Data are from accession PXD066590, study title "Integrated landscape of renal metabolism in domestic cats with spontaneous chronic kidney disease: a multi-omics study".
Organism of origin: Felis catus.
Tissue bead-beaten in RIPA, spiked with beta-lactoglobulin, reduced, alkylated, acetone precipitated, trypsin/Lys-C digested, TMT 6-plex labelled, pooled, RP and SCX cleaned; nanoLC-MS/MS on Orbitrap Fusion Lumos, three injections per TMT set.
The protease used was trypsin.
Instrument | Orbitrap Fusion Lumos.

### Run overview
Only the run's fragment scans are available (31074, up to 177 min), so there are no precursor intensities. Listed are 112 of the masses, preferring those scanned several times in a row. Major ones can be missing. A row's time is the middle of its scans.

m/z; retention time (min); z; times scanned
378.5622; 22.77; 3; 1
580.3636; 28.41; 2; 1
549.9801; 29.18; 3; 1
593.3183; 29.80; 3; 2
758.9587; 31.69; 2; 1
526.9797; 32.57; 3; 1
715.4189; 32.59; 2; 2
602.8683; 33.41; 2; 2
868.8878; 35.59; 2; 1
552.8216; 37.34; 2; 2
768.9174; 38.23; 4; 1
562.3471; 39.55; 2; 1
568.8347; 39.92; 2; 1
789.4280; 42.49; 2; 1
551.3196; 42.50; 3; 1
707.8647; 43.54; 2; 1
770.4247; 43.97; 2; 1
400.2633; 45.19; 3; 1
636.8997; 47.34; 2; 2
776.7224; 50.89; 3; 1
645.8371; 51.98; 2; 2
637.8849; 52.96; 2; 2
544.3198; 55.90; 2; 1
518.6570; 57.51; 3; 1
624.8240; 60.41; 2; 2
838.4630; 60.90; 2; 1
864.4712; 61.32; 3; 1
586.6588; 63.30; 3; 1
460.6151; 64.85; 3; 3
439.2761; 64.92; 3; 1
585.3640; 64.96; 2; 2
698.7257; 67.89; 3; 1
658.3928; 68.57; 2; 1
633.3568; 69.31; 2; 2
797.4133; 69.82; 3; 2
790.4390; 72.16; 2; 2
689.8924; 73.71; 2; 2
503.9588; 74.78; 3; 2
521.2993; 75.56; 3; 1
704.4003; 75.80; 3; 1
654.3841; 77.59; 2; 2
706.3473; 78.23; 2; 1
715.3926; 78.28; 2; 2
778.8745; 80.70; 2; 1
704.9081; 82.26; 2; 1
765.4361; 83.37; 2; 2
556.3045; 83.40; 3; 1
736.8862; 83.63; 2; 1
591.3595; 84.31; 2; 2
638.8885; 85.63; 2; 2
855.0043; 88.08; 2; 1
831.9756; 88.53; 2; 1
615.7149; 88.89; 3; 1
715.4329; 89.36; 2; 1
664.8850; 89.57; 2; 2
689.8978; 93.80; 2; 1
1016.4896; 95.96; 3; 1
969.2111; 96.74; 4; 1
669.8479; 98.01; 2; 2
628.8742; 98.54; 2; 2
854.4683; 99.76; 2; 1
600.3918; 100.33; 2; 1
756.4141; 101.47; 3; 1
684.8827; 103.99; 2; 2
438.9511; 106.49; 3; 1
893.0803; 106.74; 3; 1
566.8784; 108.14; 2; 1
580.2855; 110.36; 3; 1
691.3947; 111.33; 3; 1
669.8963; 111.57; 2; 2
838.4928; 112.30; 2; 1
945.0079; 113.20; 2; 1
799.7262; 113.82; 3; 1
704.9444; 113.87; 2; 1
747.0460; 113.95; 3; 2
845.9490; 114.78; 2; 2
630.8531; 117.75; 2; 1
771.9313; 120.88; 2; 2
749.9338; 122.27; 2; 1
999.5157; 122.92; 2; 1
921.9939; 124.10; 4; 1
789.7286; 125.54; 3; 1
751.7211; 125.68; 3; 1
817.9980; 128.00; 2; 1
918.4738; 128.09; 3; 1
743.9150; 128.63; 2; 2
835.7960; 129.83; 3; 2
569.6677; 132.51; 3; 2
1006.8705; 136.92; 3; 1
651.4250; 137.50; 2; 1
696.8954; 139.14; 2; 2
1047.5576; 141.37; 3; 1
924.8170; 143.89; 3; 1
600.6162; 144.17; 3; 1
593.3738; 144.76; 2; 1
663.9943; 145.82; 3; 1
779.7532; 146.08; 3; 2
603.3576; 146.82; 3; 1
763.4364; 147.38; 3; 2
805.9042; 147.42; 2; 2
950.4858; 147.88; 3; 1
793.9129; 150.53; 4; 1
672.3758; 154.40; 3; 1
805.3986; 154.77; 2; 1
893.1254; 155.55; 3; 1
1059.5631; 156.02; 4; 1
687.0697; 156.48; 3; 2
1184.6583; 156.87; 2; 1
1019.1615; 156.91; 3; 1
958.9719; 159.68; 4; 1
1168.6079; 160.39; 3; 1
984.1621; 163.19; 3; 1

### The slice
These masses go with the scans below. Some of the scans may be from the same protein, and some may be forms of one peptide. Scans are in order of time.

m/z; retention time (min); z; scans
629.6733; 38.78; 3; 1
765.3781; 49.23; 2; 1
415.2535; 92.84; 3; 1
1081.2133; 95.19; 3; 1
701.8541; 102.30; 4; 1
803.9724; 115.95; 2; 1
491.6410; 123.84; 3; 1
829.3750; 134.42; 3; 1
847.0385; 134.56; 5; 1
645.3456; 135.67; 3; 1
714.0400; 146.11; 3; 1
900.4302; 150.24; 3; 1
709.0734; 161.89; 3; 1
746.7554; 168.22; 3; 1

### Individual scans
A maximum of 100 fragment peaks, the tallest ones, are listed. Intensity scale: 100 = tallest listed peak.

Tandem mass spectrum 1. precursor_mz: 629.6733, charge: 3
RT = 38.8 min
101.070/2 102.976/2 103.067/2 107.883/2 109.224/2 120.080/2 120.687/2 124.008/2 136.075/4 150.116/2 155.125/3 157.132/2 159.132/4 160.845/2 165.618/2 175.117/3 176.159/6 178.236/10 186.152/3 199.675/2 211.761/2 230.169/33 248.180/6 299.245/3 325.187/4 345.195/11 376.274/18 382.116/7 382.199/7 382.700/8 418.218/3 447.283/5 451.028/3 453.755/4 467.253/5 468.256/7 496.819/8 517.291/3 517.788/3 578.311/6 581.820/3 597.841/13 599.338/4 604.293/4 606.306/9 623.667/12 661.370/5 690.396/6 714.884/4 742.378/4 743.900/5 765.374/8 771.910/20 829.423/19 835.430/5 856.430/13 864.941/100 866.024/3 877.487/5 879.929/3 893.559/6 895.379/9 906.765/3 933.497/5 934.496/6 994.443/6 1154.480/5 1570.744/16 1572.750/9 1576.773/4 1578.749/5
Sequence: [TMT6plex]-DGGFC[Carbamidomethyl]EVC[Carbamidomethyl]K[TMT6plex]K[TMT6plex], high, 99%
Source protein: Prosaposin (PSAP, A0ABI7YHN0)
Explained peaks: imm. F = 120.080 | cleaved tag = 230.169 | b1 = 345.195 | y1 = 376.274 | y3(2+) = 447.283 | y4(2+) = 496.819 | a4 = 578.311 | b4 = 606.306 | prec-H2O(3+) = 623.667 | y7(2+) = 714.884 | y9(2+) = 771.910 | y3 = 893.559 | b6 = 895.379 | b7 = 994.443 | b8 = 1154.480

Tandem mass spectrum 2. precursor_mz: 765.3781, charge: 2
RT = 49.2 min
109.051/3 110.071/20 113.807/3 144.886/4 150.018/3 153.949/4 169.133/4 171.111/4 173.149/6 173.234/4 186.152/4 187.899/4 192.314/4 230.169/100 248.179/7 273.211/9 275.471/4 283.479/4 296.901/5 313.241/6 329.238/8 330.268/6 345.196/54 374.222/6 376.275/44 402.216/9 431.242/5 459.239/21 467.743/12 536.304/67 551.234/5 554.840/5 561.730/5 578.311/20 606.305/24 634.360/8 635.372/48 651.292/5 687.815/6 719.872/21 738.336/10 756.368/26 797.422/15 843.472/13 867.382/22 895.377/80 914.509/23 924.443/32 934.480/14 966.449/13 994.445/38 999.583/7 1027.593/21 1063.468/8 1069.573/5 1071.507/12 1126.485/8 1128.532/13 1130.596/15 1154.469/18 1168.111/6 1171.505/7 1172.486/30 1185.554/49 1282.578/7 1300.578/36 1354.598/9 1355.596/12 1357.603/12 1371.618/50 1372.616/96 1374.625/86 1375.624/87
Compared with scan 1, this peptide measures about 357.26 Da lighter. The peaks in common include that scan's b1, b4, b6, b7, b8 and y1. Moved by the same mass: scan 1's y3 to 536.304 (y2 here).
Sequence: [TMT6plex]-DGGFC[Carbamidomethyl]EVC[Carbamidomethyl]K[TMT6plex], high, 99%
Source protein: Prosaposin (PSAP, A0ABI7YHN0)
Explained peaks: cleaved tag = 230.169 | b1 = 345.196 | a2 = 374.222 | y1 = 376.275 | b2 = 402.216 | a3 = 431.242 | b3 = 459.239 | y2 = 536.304 | a4 = 578.311 | b4 = 606.305 | y3 = 635.372 | prec-H2O(2+) = 756.368 | a6 = 867.382 | b6 = 895.377 | y5 = 924.443 | a7 = 966.449 | b7 = 994.445 | y6 = 1071.507 | a8 = 1126.485 | y7 = 1128.532 | b8 = 1154.469 | y8 = 1185.554

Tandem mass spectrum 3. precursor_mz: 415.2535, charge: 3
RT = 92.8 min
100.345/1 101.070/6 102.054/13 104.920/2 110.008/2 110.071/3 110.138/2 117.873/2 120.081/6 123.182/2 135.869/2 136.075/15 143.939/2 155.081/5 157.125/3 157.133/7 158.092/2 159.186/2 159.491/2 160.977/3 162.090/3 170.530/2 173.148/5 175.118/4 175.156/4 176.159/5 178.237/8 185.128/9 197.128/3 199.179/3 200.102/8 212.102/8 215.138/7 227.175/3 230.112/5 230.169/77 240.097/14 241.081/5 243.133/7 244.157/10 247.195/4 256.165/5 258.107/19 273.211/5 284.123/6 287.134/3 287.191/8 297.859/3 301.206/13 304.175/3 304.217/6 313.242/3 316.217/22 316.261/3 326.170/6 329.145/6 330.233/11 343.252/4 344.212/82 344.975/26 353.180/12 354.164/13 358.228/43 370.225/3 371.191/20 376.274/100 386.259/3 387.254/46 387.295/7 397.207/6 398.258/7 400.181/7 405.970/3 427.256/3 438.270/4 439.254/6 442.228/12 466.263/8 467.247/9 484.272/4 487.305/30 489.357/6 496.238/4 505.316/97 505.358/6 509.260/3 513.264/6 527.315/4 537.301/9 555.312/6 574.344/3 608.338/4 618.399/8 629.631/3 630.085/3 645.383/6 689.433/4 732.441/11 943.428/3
Sequence: QEILAALEK[TMT6plex], high, 99%
Source protein: Prosaposin (PSAP, A0ABI7YHN0)
Explained peaks: a1 = 101.070 | imm. E = 102.054 | a2 = 230.112 | cleaved tag = 230.169 | b2-H2O = 240.097 | b2-NH3 = 241.081 | y2-H2O(2+) = 244.157 | internal-LAA = 256.165 | b2 = 258.107 | b3-H2O = 353.180 | b3-NH3 = 354.164 | b3 = 371.191 | y1 = 376.274 | internal-EILA = 427.256 | b4-H2O = 466.263 | b4-NH3 = 467.247 | b4 = 484.272 | y2-H2O = 487.305 | y2 = 505.316 | a5 = 527.315 | b5-H2O = 537.301 | b5 = 555.312 | b6-H2O = 608.338 | y3 = 618.399 | y4 = 689.433

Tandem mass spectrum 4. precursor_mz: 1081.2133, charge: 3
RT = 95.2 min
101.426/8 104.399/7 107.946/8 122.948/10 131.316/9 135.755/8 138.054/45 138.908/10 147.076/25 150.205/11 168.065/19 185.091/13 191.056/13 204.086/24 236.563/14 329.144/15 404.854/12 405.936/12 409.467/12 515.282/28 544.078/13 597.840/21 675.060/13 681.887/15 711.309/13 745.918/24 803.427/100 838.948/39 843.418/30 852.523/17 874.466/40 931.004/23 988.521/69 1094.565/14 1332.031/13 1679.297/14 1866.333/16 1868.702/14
Sequence: [TMT6plex]-ALRPGQPGSTPAQDAALDPDPNPGSSPVTAQ, fairly high, 90%
Source protein: 11-beta-hydroxysteroid dehydrogenase type 2 (HSD11B2, A0ABI7W842)
Explained peaks: y1 = 147.076 | internal-SP = 185.091 | internal-PGSS = 329.144 | y5 = 515.282 | b10(2+) = 597.840 | b12(2+) = 681.887 | b13(2+) = 745.918 | b14(2+) = 803.427 | b15(2+) = 838.948 | y9 = 843.418 | b6 = 852.523 | b16(2+) = 874.466 | b17(2+) = 931.004 | b18(2+) = 988.521 | b20(2+) = 1094.565

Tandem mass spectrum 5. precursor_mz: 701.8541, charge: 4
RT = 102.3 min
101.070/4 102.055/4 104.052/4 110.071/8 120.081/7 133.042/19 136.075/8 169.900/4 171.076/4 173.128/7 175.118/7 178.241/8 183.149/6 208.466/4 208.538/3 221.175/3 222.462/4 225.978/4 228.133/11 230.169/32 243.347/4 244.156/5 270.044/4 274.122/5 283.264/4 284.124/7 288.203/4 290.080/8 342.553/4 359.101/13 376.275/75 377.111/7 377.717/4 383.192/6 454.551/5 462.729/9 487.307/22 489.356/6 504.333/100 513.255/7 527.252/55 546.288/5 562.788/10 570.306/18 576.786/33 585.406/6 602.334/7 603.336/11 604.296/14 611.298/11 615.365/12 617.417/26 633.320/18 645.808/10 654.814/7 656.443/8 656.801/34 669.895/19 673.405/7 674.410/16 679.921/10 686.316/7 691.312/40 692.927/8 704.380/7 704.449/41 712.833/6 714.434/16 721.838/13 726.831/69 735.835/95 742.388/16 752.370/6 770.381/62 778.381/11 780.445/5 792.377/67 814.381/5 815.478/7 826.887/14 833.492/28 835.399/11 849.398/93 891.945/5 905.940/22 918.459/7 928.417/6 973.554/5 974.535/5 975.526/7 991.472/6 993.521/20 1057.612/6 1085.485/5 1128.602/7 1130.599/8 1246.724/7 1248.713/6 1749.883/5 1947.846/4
Sequence: [TMT6plex]-GQMSHPGEVC[Carbamidomethyl]SALNLC[Carbamidomethyl]ESLQK[TMT6plex] as its M+1 isotope, high, 99%
Source protein: Prosaposin (PSAP, A0ABI7YHN0)
Explained peaks: imm. Q = 101.070 | imm. E = 102.055 | imm. M = 104.052 | imm. H = 110.071 | imm. C(cam) = 133.042 | internal-LN = 228.133 | cleaved tag = 230.169 | y2-NH3(2+) = 244.156 | internal-LC[Carbamidomethyl] = 274.122 | internal-PGE = 284.124 | internal-C[Carbamidomethyl]E = 290.080 | internal-C[Carbamidomethyl]ES-H2O = 359.101 | y1 = 376.275 | internal-C[Carbamidomethyl]ES = 377.111 | internal-PGEV = 383.192 | b7(2+) = 462.729 | y2-NH3 = 487.307 | y2 = 504.333 | b8(2+) = 527.252 | b3 = 546.288 | b9(2+) = 576.786 | y3 = 617.417 | b4 = 633.320 | b10(2+) = 656.801 | b11-H2O(2+) = 691.312 | y4 = 704.449 | b12-H2O(2+) = 726.831 | b12(2+) = 735.835 | a5 = 742.388 | b5-H2O = 752.370 | b5 = 770.381 | b13(2+) = 792.377 | y5-H2O = 815.478 | y5 = 833.492 | b14(2+) = 849.398 | b15(2+) = 905.940 | y6 = 993.521 | b18-NH3(2+) = 1085.485

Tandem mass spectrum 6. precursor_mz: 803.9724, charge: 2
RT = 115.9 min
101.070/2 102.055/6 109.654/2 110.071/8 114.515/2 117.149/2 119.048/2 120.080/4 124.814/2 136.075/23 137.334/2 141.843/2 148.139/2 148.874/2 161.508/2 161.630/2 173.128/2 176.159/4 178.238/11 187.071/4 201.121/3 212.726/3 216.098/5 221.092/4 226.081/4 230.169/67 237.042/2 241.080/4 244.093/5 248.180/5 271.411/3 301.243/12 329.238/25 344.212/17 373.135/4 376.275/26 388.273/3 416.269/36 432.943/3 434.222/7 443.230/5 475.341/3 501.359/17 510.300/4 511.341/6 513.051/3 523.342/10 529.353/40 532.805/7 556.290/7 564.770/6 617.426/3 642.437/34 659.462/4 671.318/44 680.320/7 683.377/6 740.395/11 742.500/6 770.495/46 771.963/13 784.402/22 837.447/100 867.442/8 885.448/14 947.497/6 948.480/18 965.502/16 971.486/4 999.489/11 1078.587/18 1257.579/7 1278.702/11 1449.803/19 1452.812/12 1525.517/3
Sequence: [TMT6plex]-VSIIQPGC[Carbamidomethyl]FK[TMT6plex], high, 99%
Source protein: 11-beta-hydroxysteroid dehydrogenase type 2 (HSD11B2, A0ABI7W842)
Explained peaks: imm. Q = 101.070 | imm. F = 120.080 | internal-SI-CO = 173.128 | internal-SI = 201.121 | cleaved tag = 230.169 | a1 = 301.243 | b1 = 329.238 | y1 = 376.275 | a2 = 388.273 | b2 = 416.269 | a3 = 501.359 | b3-H2O = 511.341 | y2 = 523.342 | b3 = 529.353 | b4 = 642.437 | y3 = 683.377 | y4 = 740.395 | a5 = 742.500 | b5 = 770.495 | y5 = 837.447 | y6-NH3 = 948.480 | y6 = 965.502 | y7 = 1078.587 | y9 = 1278.702

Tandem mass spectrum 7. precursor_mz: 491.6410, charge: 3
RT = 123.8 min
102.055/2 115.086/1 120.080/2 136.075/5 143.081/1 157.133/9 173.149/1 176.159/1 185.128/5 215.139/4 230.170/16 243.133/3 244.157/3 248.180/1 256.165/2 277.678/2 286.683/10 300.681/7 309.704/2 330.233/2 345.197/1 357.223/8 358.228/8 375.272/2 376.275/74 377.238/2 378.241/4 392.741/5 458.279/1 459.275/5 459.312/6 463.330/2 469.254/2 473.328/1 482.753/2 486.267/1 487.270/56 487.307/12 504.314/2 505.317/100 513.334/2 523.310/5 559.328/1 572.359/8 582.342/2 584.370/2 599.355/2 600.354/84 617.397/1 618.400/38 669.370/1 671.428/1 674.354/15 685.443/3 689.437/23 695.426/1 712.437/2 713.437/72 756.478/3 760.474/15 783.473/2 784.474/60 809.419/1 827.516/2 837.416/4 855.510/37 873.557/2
Against scan 3, the neutral mass is about 229.16 Da heavier. Recurring here: that scan's y1, y2, y3 and y4. Moved by the same mass: that scan's b2 to 487.270, b3 to 600.354, b4 to 713.437, b5 to 784.474.
Sequence: [TMT6plex]-QEILAALEK[TMT6plex], high, 99%
Source protein: Prosaposin (PSAP, A0ABI7YHN0)
Explained peaks: imm. E = 102.055 | internal-AA-CO = 115.086 | internal-AA = 143.081 | internal-LA-CO = 157.133 | internal-LA = 185.128 | internal-EI-CO = 215.139 | cleaved tag = 230.170 | internal-EI = 243.133 | y2-H2O(2+) = 244.157 | internal-LAA = 256.165 | y3(2+) = 309.704 | a1 = 330.233 | b1 = 358.228 | y1 = 376.275 | a2 = 459.275 | b2-H2O = 469.254 | b2 = 487.270 | y2-H2O = 487.307 | y2 = 505.317 | a3 = 572.359 | b3-H2O = 582.342 | b3 = 600.354 | y3 = 618.400 | y4-H2O = 671.428 | a4 = 685.443 | y4 = 689.437 | b4-H2O = 695.426 | b4 = 713.437 | a5 = 756.478 | y5 = 760.474 | b5 = 784.474 | a6 = 827.516 | b6 = 855.510 | y6 = 873.557

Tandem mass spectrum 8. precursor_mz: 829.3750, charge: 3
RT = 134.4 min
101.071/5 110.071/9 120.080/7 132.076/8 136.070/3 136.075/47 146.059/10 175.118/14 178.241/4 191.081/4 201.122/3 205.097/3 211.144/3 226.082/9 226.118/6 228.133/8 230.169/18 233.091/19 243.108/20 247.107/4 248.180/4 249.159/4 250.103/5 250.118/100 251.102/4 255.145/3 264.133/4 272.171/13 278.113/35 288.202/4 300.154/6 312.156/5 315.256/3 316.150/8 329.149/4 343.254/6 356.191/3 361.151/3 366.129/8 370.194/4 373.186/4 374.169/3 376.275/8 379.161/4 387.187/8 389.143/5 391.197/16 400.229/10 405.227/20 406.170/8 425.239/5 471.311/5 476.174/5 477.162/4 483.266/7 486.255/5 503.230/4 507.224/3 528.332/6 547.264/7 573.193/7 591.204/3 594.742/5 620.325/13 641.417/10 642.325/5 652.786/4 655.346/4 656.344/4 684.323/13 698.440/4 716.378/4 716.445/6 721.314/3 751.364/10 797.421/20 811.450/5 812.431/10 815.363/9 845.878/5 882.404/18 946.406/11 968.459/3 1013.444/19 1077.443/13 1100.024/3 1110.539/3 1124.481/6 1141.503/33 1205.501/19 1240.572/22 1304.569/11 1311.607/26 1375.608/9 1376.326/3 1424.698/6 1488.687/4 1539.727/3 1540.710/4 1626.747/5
Sequence: NYINQYSDIAVQMMMHM[Oxidation]QPR, high, 99%
Source protein: Prosaposin (PSAP, A0ABI7YHN0)
Explained peaks: imm. Q = 101.071 | imm. H = 110.071 | imm. Y = 136.075 | y1 = 175.118 | a2 = 250.118 | y2-NH3 = 255.145 | y2 = 272.171 | b2 = 278.113 | internal-DIA = 300.154 | internal-SDI = 316.150 | internal-INQ = 356.191 | internal-QYS-H2O = 361.151 | internal-YSD = 366.129 | b3-H2O = 373.186 | b3-NH3 = 374.169 | internal-QYS = 379.161 | internal-SDIA = 387.187 | b3 = 391.197 | y3 = 400.229 | internal-NQY = 406.170 | y4-CH4SO = 483.266 | y4 = 547.264 | y9-NH3(2+) = 594.742 | y5-CH4SO = 620.325 | y10(2+) = 652.786 | y5 = 684.323 | y6-CH4SO = 751.364 | y6 = 815.363 | y14(2+) = 845.878 | y7-CH4SO = 882.404 | y7 = 946.406 | y8-CH4SO = 1013.444 | y8 = 1077.443 | y9-CH4SO = 1141.503 | y9 = 1205.501 | y10-CH4SO = 1240.572 | y10 = 1304.569 | y11-CH4SO = 1311.607 | y11 = 1375.608 | y12-CH4SO = 1424.698 | y12 = 1488.687 | y13-CH4SO = 1539.727 | b13 = 1540.710 | y14-CH4SO = 1626.747

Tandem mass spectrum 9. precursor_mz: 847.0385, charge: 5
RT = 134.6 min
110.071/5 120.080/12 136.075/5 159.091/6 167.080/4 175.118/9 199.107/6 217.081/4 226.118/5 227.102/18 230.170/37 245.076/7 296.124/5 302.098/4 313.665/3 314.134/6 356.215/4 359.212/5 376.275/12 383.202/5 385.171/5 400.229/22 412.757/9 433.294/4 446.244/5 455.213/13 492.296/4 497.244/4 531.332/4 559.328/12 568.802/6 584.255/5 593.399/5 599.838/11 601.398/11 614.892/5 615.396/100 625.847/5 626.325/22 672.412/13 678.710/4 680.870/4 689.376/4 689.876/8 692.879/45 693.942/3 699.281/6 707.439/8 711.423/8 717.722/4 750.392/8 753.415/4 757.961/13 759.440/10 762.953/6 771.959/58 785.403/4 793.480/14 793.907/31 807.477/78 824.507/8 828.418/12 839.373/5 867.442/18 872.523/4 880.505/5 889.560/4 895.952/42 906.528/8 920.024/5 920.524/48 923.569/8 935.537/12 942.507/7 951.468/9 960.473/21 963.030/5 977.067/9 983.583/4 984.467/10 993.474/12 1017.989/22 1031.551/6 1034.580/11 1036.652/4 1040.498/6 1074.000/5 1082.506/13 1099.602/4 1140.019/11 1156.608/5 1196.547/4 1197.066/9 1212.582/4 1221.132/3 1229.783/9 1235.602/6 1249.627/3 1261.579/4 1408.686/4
Sequence: [TMT6plex]-ESLLSLK[TMT6plex]PSEAPELDEDEGFSDWSQK[TMT6plex]PEPQR, high, 99%
Source protein: Lymphocyte specific protein 1 (LSP1, A0ABI7W3R6)
Explained peaks: imm. F = 120.080 | imm. W = 159.091 | y1 = 175.118 | internal-PE-CO = 199.107 | internal-SE = 217.081 | internal-PQ = 226.118 | internal-PE = 227.102 | cleaved tag = 230.170 | internal-DE = 245.076 | internal-PSE-H2O = 296.124 | internal-DEG = 302.098 | y5(2+) = 313.665 | internal-PSE = 314.134 | b1 = 359.212 | y3-NH3 = 383.202 | internal-PSEA = 385.171 | y3 = 400.229 | b2 = 446.244 | internal-PELD = 455.213 | y6(2+) = 492.296 | a3 = 531.332 | b3 = 559.328 | internal-PELDE = 584.255 | y8(2+) = 599.838 | b7(2+) = 615.396 | y5 = 626.325 | b4 = 672.412 | y9(2+) = 692.879 | internal-PELDED = 699.281 | b9(2+) = 707.439 | y10(2+) = 750.392 | b5 = 759.440 | b10-H2O(2+) = 762.953 | b10(2+) = 771.959 | y11(2+) = 793.907 | b11(2+) = 807.477 | y12(2+) = 867.442 | b6 = 872.523 | y13(2+) = 895.952 | b13(2+) = 920.524 | y14-H2O(2+) = 951.468 | y14(2+) = 960.473 | b14(2+) = 977.067 | y6 = 983.583 | y15(2+) = 1017.989 | b15(2+) = 1034.580 | y16-NH3(2+) = 1074.000 | y16(2+) = 1082.506 | y17(2+) = 1140.019 | b17(2+) = 1156.608 | b18(2+) = 1221.132 | b7 = 1229.783

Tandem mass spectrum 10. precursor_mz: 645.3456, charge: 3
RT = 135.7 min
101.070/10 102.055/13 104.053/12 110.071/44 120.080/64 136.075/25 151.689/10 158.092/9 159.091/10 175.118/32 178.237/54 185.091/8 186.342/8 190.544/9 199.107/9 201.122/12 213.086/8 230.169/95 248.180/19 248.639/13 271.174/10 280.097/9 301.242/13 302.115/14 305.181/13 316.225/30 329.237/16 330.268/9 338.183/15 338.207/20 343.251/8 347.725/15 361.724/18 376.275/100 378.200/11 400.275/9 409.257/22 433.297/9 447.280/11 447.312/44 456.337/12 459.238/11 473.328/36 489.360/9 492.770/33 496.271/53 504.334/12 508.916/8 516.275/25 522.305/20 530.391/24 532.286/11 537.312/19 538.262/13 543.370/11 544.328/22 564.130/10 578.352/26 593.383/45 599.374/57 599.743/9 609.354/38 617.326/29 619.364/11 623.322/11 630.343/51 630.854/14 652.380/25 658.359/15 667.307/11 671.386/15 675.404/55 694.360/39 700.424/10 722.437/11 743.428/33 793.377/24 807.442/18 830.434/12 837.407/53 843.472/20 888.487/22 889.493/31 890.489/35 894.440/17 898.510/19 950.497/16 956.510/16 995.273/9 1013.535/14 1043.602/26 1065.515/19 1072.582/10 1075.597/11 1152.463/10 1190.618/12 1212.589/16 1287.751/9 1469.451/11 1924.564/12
Sequence: [TMT6plex]-EHLLFDLGLEAEYR, high, 99%
Source protein: X-prolyl aminopeptidase 1 (XPNPEP1, A0ABI7W044)
Explained peaks: imm. E = 102.055 | imm. H = 110.071 | imm. F = 120.080 | imm. Y = 136.075 | y1-NH3 = 158.092 | y1 = 175.118 | cleaved tag = 230.169 | b2(2+) = 248.639 | b3(2+) = 305.181 | y2 = 338.183 | b4(2+) = 361.724 | b6(2+) = 492.770 | b2 = 496.271 | y4 = 538.262 | b3 = 609.354 | y5 = 667.307 | b4 = 722.437 | y7 = 837.407 | y8 = 950.497 | y9 = 1065.515 | y10 = 1212.589

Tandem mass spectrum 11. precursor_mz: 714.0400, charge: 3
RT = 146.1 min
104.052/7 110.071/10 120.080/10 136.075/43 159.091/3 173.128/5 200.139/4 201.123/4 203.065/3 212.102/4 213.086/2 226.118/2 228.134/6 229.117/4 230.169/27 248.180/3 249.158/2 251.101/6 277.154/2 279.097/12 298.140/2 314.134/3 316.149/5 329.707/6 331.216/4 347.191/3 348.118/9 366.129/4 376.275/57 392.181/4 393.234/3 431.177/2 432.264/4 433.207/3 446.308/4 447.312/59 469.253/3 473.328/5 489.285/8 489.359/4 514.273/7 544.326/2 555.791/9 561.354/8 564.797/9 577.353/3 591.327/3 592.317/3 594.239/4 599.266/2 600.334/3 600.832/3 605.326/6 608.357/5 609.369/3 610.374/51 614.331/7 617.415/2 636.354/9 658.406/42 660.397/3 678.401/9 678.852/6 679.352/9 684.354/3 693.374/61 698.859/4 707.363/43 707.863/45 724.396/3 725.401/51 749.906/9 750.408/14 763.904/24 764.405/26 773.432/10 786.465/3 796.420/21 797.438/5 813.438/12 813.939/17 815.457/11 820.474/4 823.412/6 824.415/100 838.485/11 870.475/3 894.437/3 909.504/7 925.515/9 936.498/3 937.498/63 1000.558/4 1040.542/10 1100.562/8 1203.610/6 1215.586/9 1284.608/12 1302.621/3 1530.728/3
Sequence: [TMT6plex]-TTGFGMIYDSLDYAK[TMT6plex], high, 99%
Source protein: 40S ribosomal protein S24 (RPS24, A0ABI7YUB4)
Explained peaks: imm. M = 104.052 | imm. F = 120.080 | imm. Y = 136.075 | internal-SL-CO = 173.128 | internal-SL = 201.123 | internal-DS = 203.065 | internal-LD = 229.117 | cleaved tag = 230.169 | internal-IY-CO = 249.158 | internal-YD-CO = 251.101 | internal-IY = 277.154 | internal-YD = 279.097 | internal-DSL-H2O = 298.140 | internal-DSL = 316.149 | b1 = 331.216 | internal-YDS-H2O = 348.118 | internal-YDS = 366.129 | y1 = 376.275 | internal-IYD = 392.181 | internal-DSLD = 431.177 | b2 = 432.264 | y2 = 447.312 | b3 = 489.285 | a4 = 608.357 | y3 = 610.374 | b4 = 636.354 | b5 = 693.374 | y4 = 725.401 | a6 = 796.420 | y5-H2O = 820.474 | b6 = 824.415 | y5 = 838.485 | a7 = 909.504 | y6 = 925.515 | b7 = 937.498 | y7 = 1040.542 | b8 = 1100.562 | y8 = 1203.610 | b9 = 1215.586 | b10-H2O = 1284.608 | b10 = 1302.621 | b12 = 1530.728

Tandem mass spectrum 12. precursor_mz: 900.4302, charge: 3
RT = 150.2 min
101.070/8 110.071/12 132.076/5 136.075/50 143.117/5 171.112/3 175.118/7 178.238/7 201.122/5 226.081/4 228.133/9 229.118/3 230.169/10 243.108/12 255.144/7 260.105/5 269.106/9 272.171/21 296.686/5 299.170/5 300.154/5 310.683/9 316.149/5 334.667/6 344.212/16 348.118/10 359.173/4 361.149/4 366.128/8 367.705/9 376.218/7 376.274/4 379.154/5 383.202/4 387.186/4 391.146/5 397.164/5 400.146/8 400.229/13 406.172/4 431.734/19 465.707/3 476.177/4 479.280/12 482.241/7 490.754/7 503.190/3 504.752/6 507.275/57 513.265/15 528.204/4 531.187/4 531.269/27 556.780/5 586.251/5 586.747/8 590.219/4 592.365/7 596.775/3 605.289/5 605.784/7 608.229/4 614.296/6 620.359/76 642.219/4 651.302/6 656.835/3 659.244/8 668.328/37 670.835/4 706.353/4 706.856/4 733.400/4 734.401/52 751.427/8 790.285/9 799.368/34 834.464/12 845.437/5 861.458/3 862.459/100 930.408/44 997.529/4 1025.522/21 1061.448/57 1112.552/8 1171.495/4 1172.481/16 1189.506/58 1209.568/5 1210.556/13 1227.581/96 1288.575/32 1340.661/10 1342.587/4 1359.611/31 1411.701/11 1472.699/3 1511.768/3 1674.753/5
Compared with scan 8, the neutral mass is about 213.17 Da heavier. Recurring here: scan 8's y1, y2 and y3.
Sequence: [TMT6plex]-NYINQYSDIAVQMMMHMQPR, high, 99%
Source protein: Prosaposin (PSAP, A0ABI7YHN0)
Explained peaks: imm. Q = 101.070 | imm. H = 110.071 | imm. Y = 136.075 | internal-AV-CO = 143.117 | internal-AV = 171.112 | y1 = 175.118 | internal-DI-CO = 201.122 | internal-IN = 228.133 | internal-DI = 229.118 | cleaved tag = 230.169 | internal-NQ = 243.108 | y2-NH3 = 255.144 | internal-QM = 260.105 | internal-MH = 269.106 | y2 = 272.171 | internal-AVQ = 299.170 | internal-DIA = 300.154 | internal-SDI = 316.149 | y5(2+) = 334.667 | b1 = 344.212 | internal-YSD-H2O = 348.118 | internal-VQM = 359.173 | internal-YSD = 366.128 | y3-NH3 = 383.202 | internal-SDIA = 387.186 | internal-QMM = 391.146 | internal-HMQ = 397.164 | internal-MMH = 400.146 | y3 = 400.229 | internal-NQY = 406.172 | y7(2+) = 465.707 | a2 = 479.280 | b2 = 507.275 | internal-MHMQ = 528.204 | internal-MMMH = 531.187 | y4 = 531.269 | y9-NH3(2+) = 586.747 | a3 = 592.365 | b3 = 620.359 | y5-NH3 = 651.302 | y5 = 668.328 | b4 = 734.401 | y6 = 799.368 | a5 = 834.464 | b5-NH3 = 845.437 | b5 = 862.459 | y7 = 930.408 | a6 = 997.529 | b6 = 1025.522 | y8 = 1061.448 | b7 = 1112.552 | y9-NH3 = 1172.481 | y9 = 1189.506 | b8-H2O = 1209.568 | b8-NH3 = 1210.556 | b8 = 1227.581 | y10 = 1288.575 | b9 = 1340.661 | y11-NH3 = 1342.587 | y11 = 1359.611 | b10 = 1411.701 | y12 = 1472.699 | y14 = 1674.753

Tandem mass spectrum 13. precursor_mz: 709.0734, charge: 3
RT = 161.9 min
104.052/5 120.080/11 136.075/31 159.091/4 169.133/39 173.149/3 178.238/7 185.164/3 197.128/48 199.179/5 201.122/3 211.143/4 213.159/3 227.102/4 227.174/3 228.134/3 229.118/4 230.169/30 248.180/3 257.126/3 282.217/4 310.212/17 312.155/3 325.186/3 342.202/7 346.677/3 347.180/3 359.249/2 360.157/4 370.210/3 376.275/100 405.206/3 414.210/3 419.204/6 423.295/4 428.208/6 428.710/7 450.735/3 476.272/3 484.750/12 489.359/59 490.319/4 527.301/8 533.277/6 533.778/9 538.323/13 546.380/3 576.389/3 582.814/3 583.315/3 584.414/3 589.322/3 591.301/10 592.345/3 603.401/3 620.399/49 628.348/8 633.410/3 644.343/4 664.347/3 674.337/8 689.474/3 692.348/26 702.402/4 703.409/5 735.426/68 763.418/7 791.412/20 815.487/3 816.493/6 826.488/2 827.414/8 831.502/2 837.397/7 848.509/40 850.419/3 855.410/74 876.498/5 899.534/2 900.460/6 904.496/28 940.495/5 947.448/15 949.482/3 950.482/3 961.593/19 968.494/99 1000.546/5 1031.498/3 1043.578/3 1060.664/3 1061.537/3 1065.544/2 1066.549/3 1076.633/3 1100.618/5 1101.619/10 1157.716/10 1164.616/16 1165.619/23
Sequence: [TMT6plex]-M[Oxidation]VDTYLPVILDMIK[TMT6plex], high, 99%
Source protein: Prosaposin (PSAP, A0ABI7YHN0)
Explained peaks: imm. M = 104.052 | imm. Y = 136.075 | internal-PV-CO = 169.133 | internal-VI-CO = 185.164 | internal-PV = 197.128 | internal-IL-CO = 199.179 | internal-LD-CO = 201.122 | internal-LP = 211.143 | internal-VI = 213.159 | internal-IL = 227.174 | internal-LD = 229.118 | cleaved tag = 230.169 | internal-LPV = 310.212 | internal-ILD = 342.202 | y1-NH3 = 359.249 | internal-LDM = 360.157 | y1 = 376.275 | internal-LPVI = 423.295 | b2 = 476.272 | y2 = 489.359 | b3-CH4SO = 527.301 | internal-PVILD = 538.323 | b3 = 591.301 | y3 = 620.399 | b4-CH4SO = 628.348 | b4-H2O = 674.337 | b4 = 692.348 | y4 = 735.426 | b5-CH4SO = 791.412 | a5 = 827.414 | b5-H2O = 837.397 | y5 = 848.509 | b5 = 855.410 | b6-CH4SO = 904.496 | a6 = 940.495 | b6-H2O = 950.482 | y6 = 961.593 | b6 = 968.494 | y7 = 1060.664 | b7 = 1065.544 | b7+i = 1066.549 | b8-CH4SO = 1100.618 | y8 = 1157.716 | b8 = 1164.616 | b8+i = 1165.619

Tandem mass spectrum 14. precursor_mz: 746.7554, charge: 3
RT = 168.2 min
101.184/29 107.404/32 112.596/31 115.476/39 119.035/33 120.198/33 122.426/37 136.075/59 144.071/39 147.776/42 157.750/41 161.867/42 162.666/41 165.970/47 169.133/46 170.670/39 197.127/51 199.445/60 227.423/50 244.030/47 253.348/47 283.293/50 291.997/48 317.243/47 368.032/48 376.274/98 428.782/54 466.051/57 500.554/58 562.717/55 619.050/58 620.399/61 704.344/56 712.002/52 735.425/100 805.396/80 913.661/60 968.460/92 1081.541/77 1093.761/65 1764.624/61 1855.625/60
Relative to scan 13, this peptide measures about 113.05 Da heavier. Recurring here: scan 13's y1, y3 and y4. Moved by the same mass: that scan's b3 to 704.344 (b4 here), b4 to 805.396 (b5 here), b5 to 968.460 (b6 here), b6 to 1081.541 (b7 here).
Sequence: [TMT6plex]-EMVDTYLPVILDMIK[TMT6plex], high, 99%
Source protein: Prosaposin (PSAP, A0ABI7YHN0)
Explained peaks: imm. Y = 136.075 | y1 = 376.274 | y3 = 620.399 | b4 = 704.344 | y4 = 735.425 | b5 = 805.396 | b6 = 968.460 | b7 = 1081.541

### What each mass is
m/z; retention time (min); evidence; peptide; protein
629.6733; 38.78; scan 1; [TMT6plex]-DGGFC[Carbamidomethyl]EVC[Carbamidomethyl]K[TMT6plex]K[TMT6plex]; PSAP
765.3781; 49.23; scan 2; [TMT6plex]-DGGFC[Carbamidomethyl]EVC[Carbamidomethyl]K[TMT6plex]; PSAP
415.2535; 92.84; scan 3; QEILAALEK[TMT6plex]; PSAP
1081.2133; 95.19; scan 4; [TMT6plex]-ALRPGQPGSTPAQDAALDPDPNPGSSPVTAQ; HSD11B2
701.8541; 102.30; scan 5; [TMT6plex]-GQMSHPGEVC[Carbamidomethyl]SALNLC[Carbamidomethyl]ESLQK[TMT6plex] as its M+1 isotope; PSAP
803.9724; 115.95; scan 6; [TMT6plex]-VSIIQPGC[Carbamidomethyl]FK[TMT6plex]; HSD11B2
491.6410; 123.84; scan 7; [TMT6plex]-QEILAALEK[TMT6plex]; PSAP
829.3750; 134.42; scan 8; NYINQYSDIAVQMMMHM[Oxidation]QPR; PSAP
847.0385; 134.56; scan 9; [TMT6plex]-ESLLSLK[TMT6plex]PSEAPELDEDEGFSDWSQK[TMT6plex]PEPQR; LSP1
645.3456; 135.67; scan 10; [TMT6plex]-EHLLFDLGLEAEYR; XPNPEP1
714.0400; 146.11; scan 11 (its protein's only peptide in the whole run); [TMT6plex]-TTGFGMIYDSLDYAK[TMT6plex]; RPS24 (rests on one peptide)
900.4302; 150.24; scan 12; [TMT6plex]-NYINQYSDIAVQMMMHMQPR; PSAP
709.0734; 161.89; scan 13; [TMT6plex]-M[Oxidation]VDTYLPVILDMIK[TMT6plex]; PSAP
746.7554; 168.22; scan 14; [TMT6plex]-EMVDTYLPVILDMIK[TMT6plex]; PSAP

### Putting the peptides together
- Scans 1, 2, 3, 5, 7, 8, 12, 13 and 14: 7 peptides of Prosaposin (PSAP, A0ABI7YHN0). These scans cover residues 155-190, 290-309, 452-461 and 477-485 of its 571 residues.
- Scans 4 and 6: 2 peptides of 11-beta-hydroxysteroid dehydrogenase type 2 (HSD11B2, A0ABI7W842). These scans cover residues 257-266 and 375-405 of its 405 residues.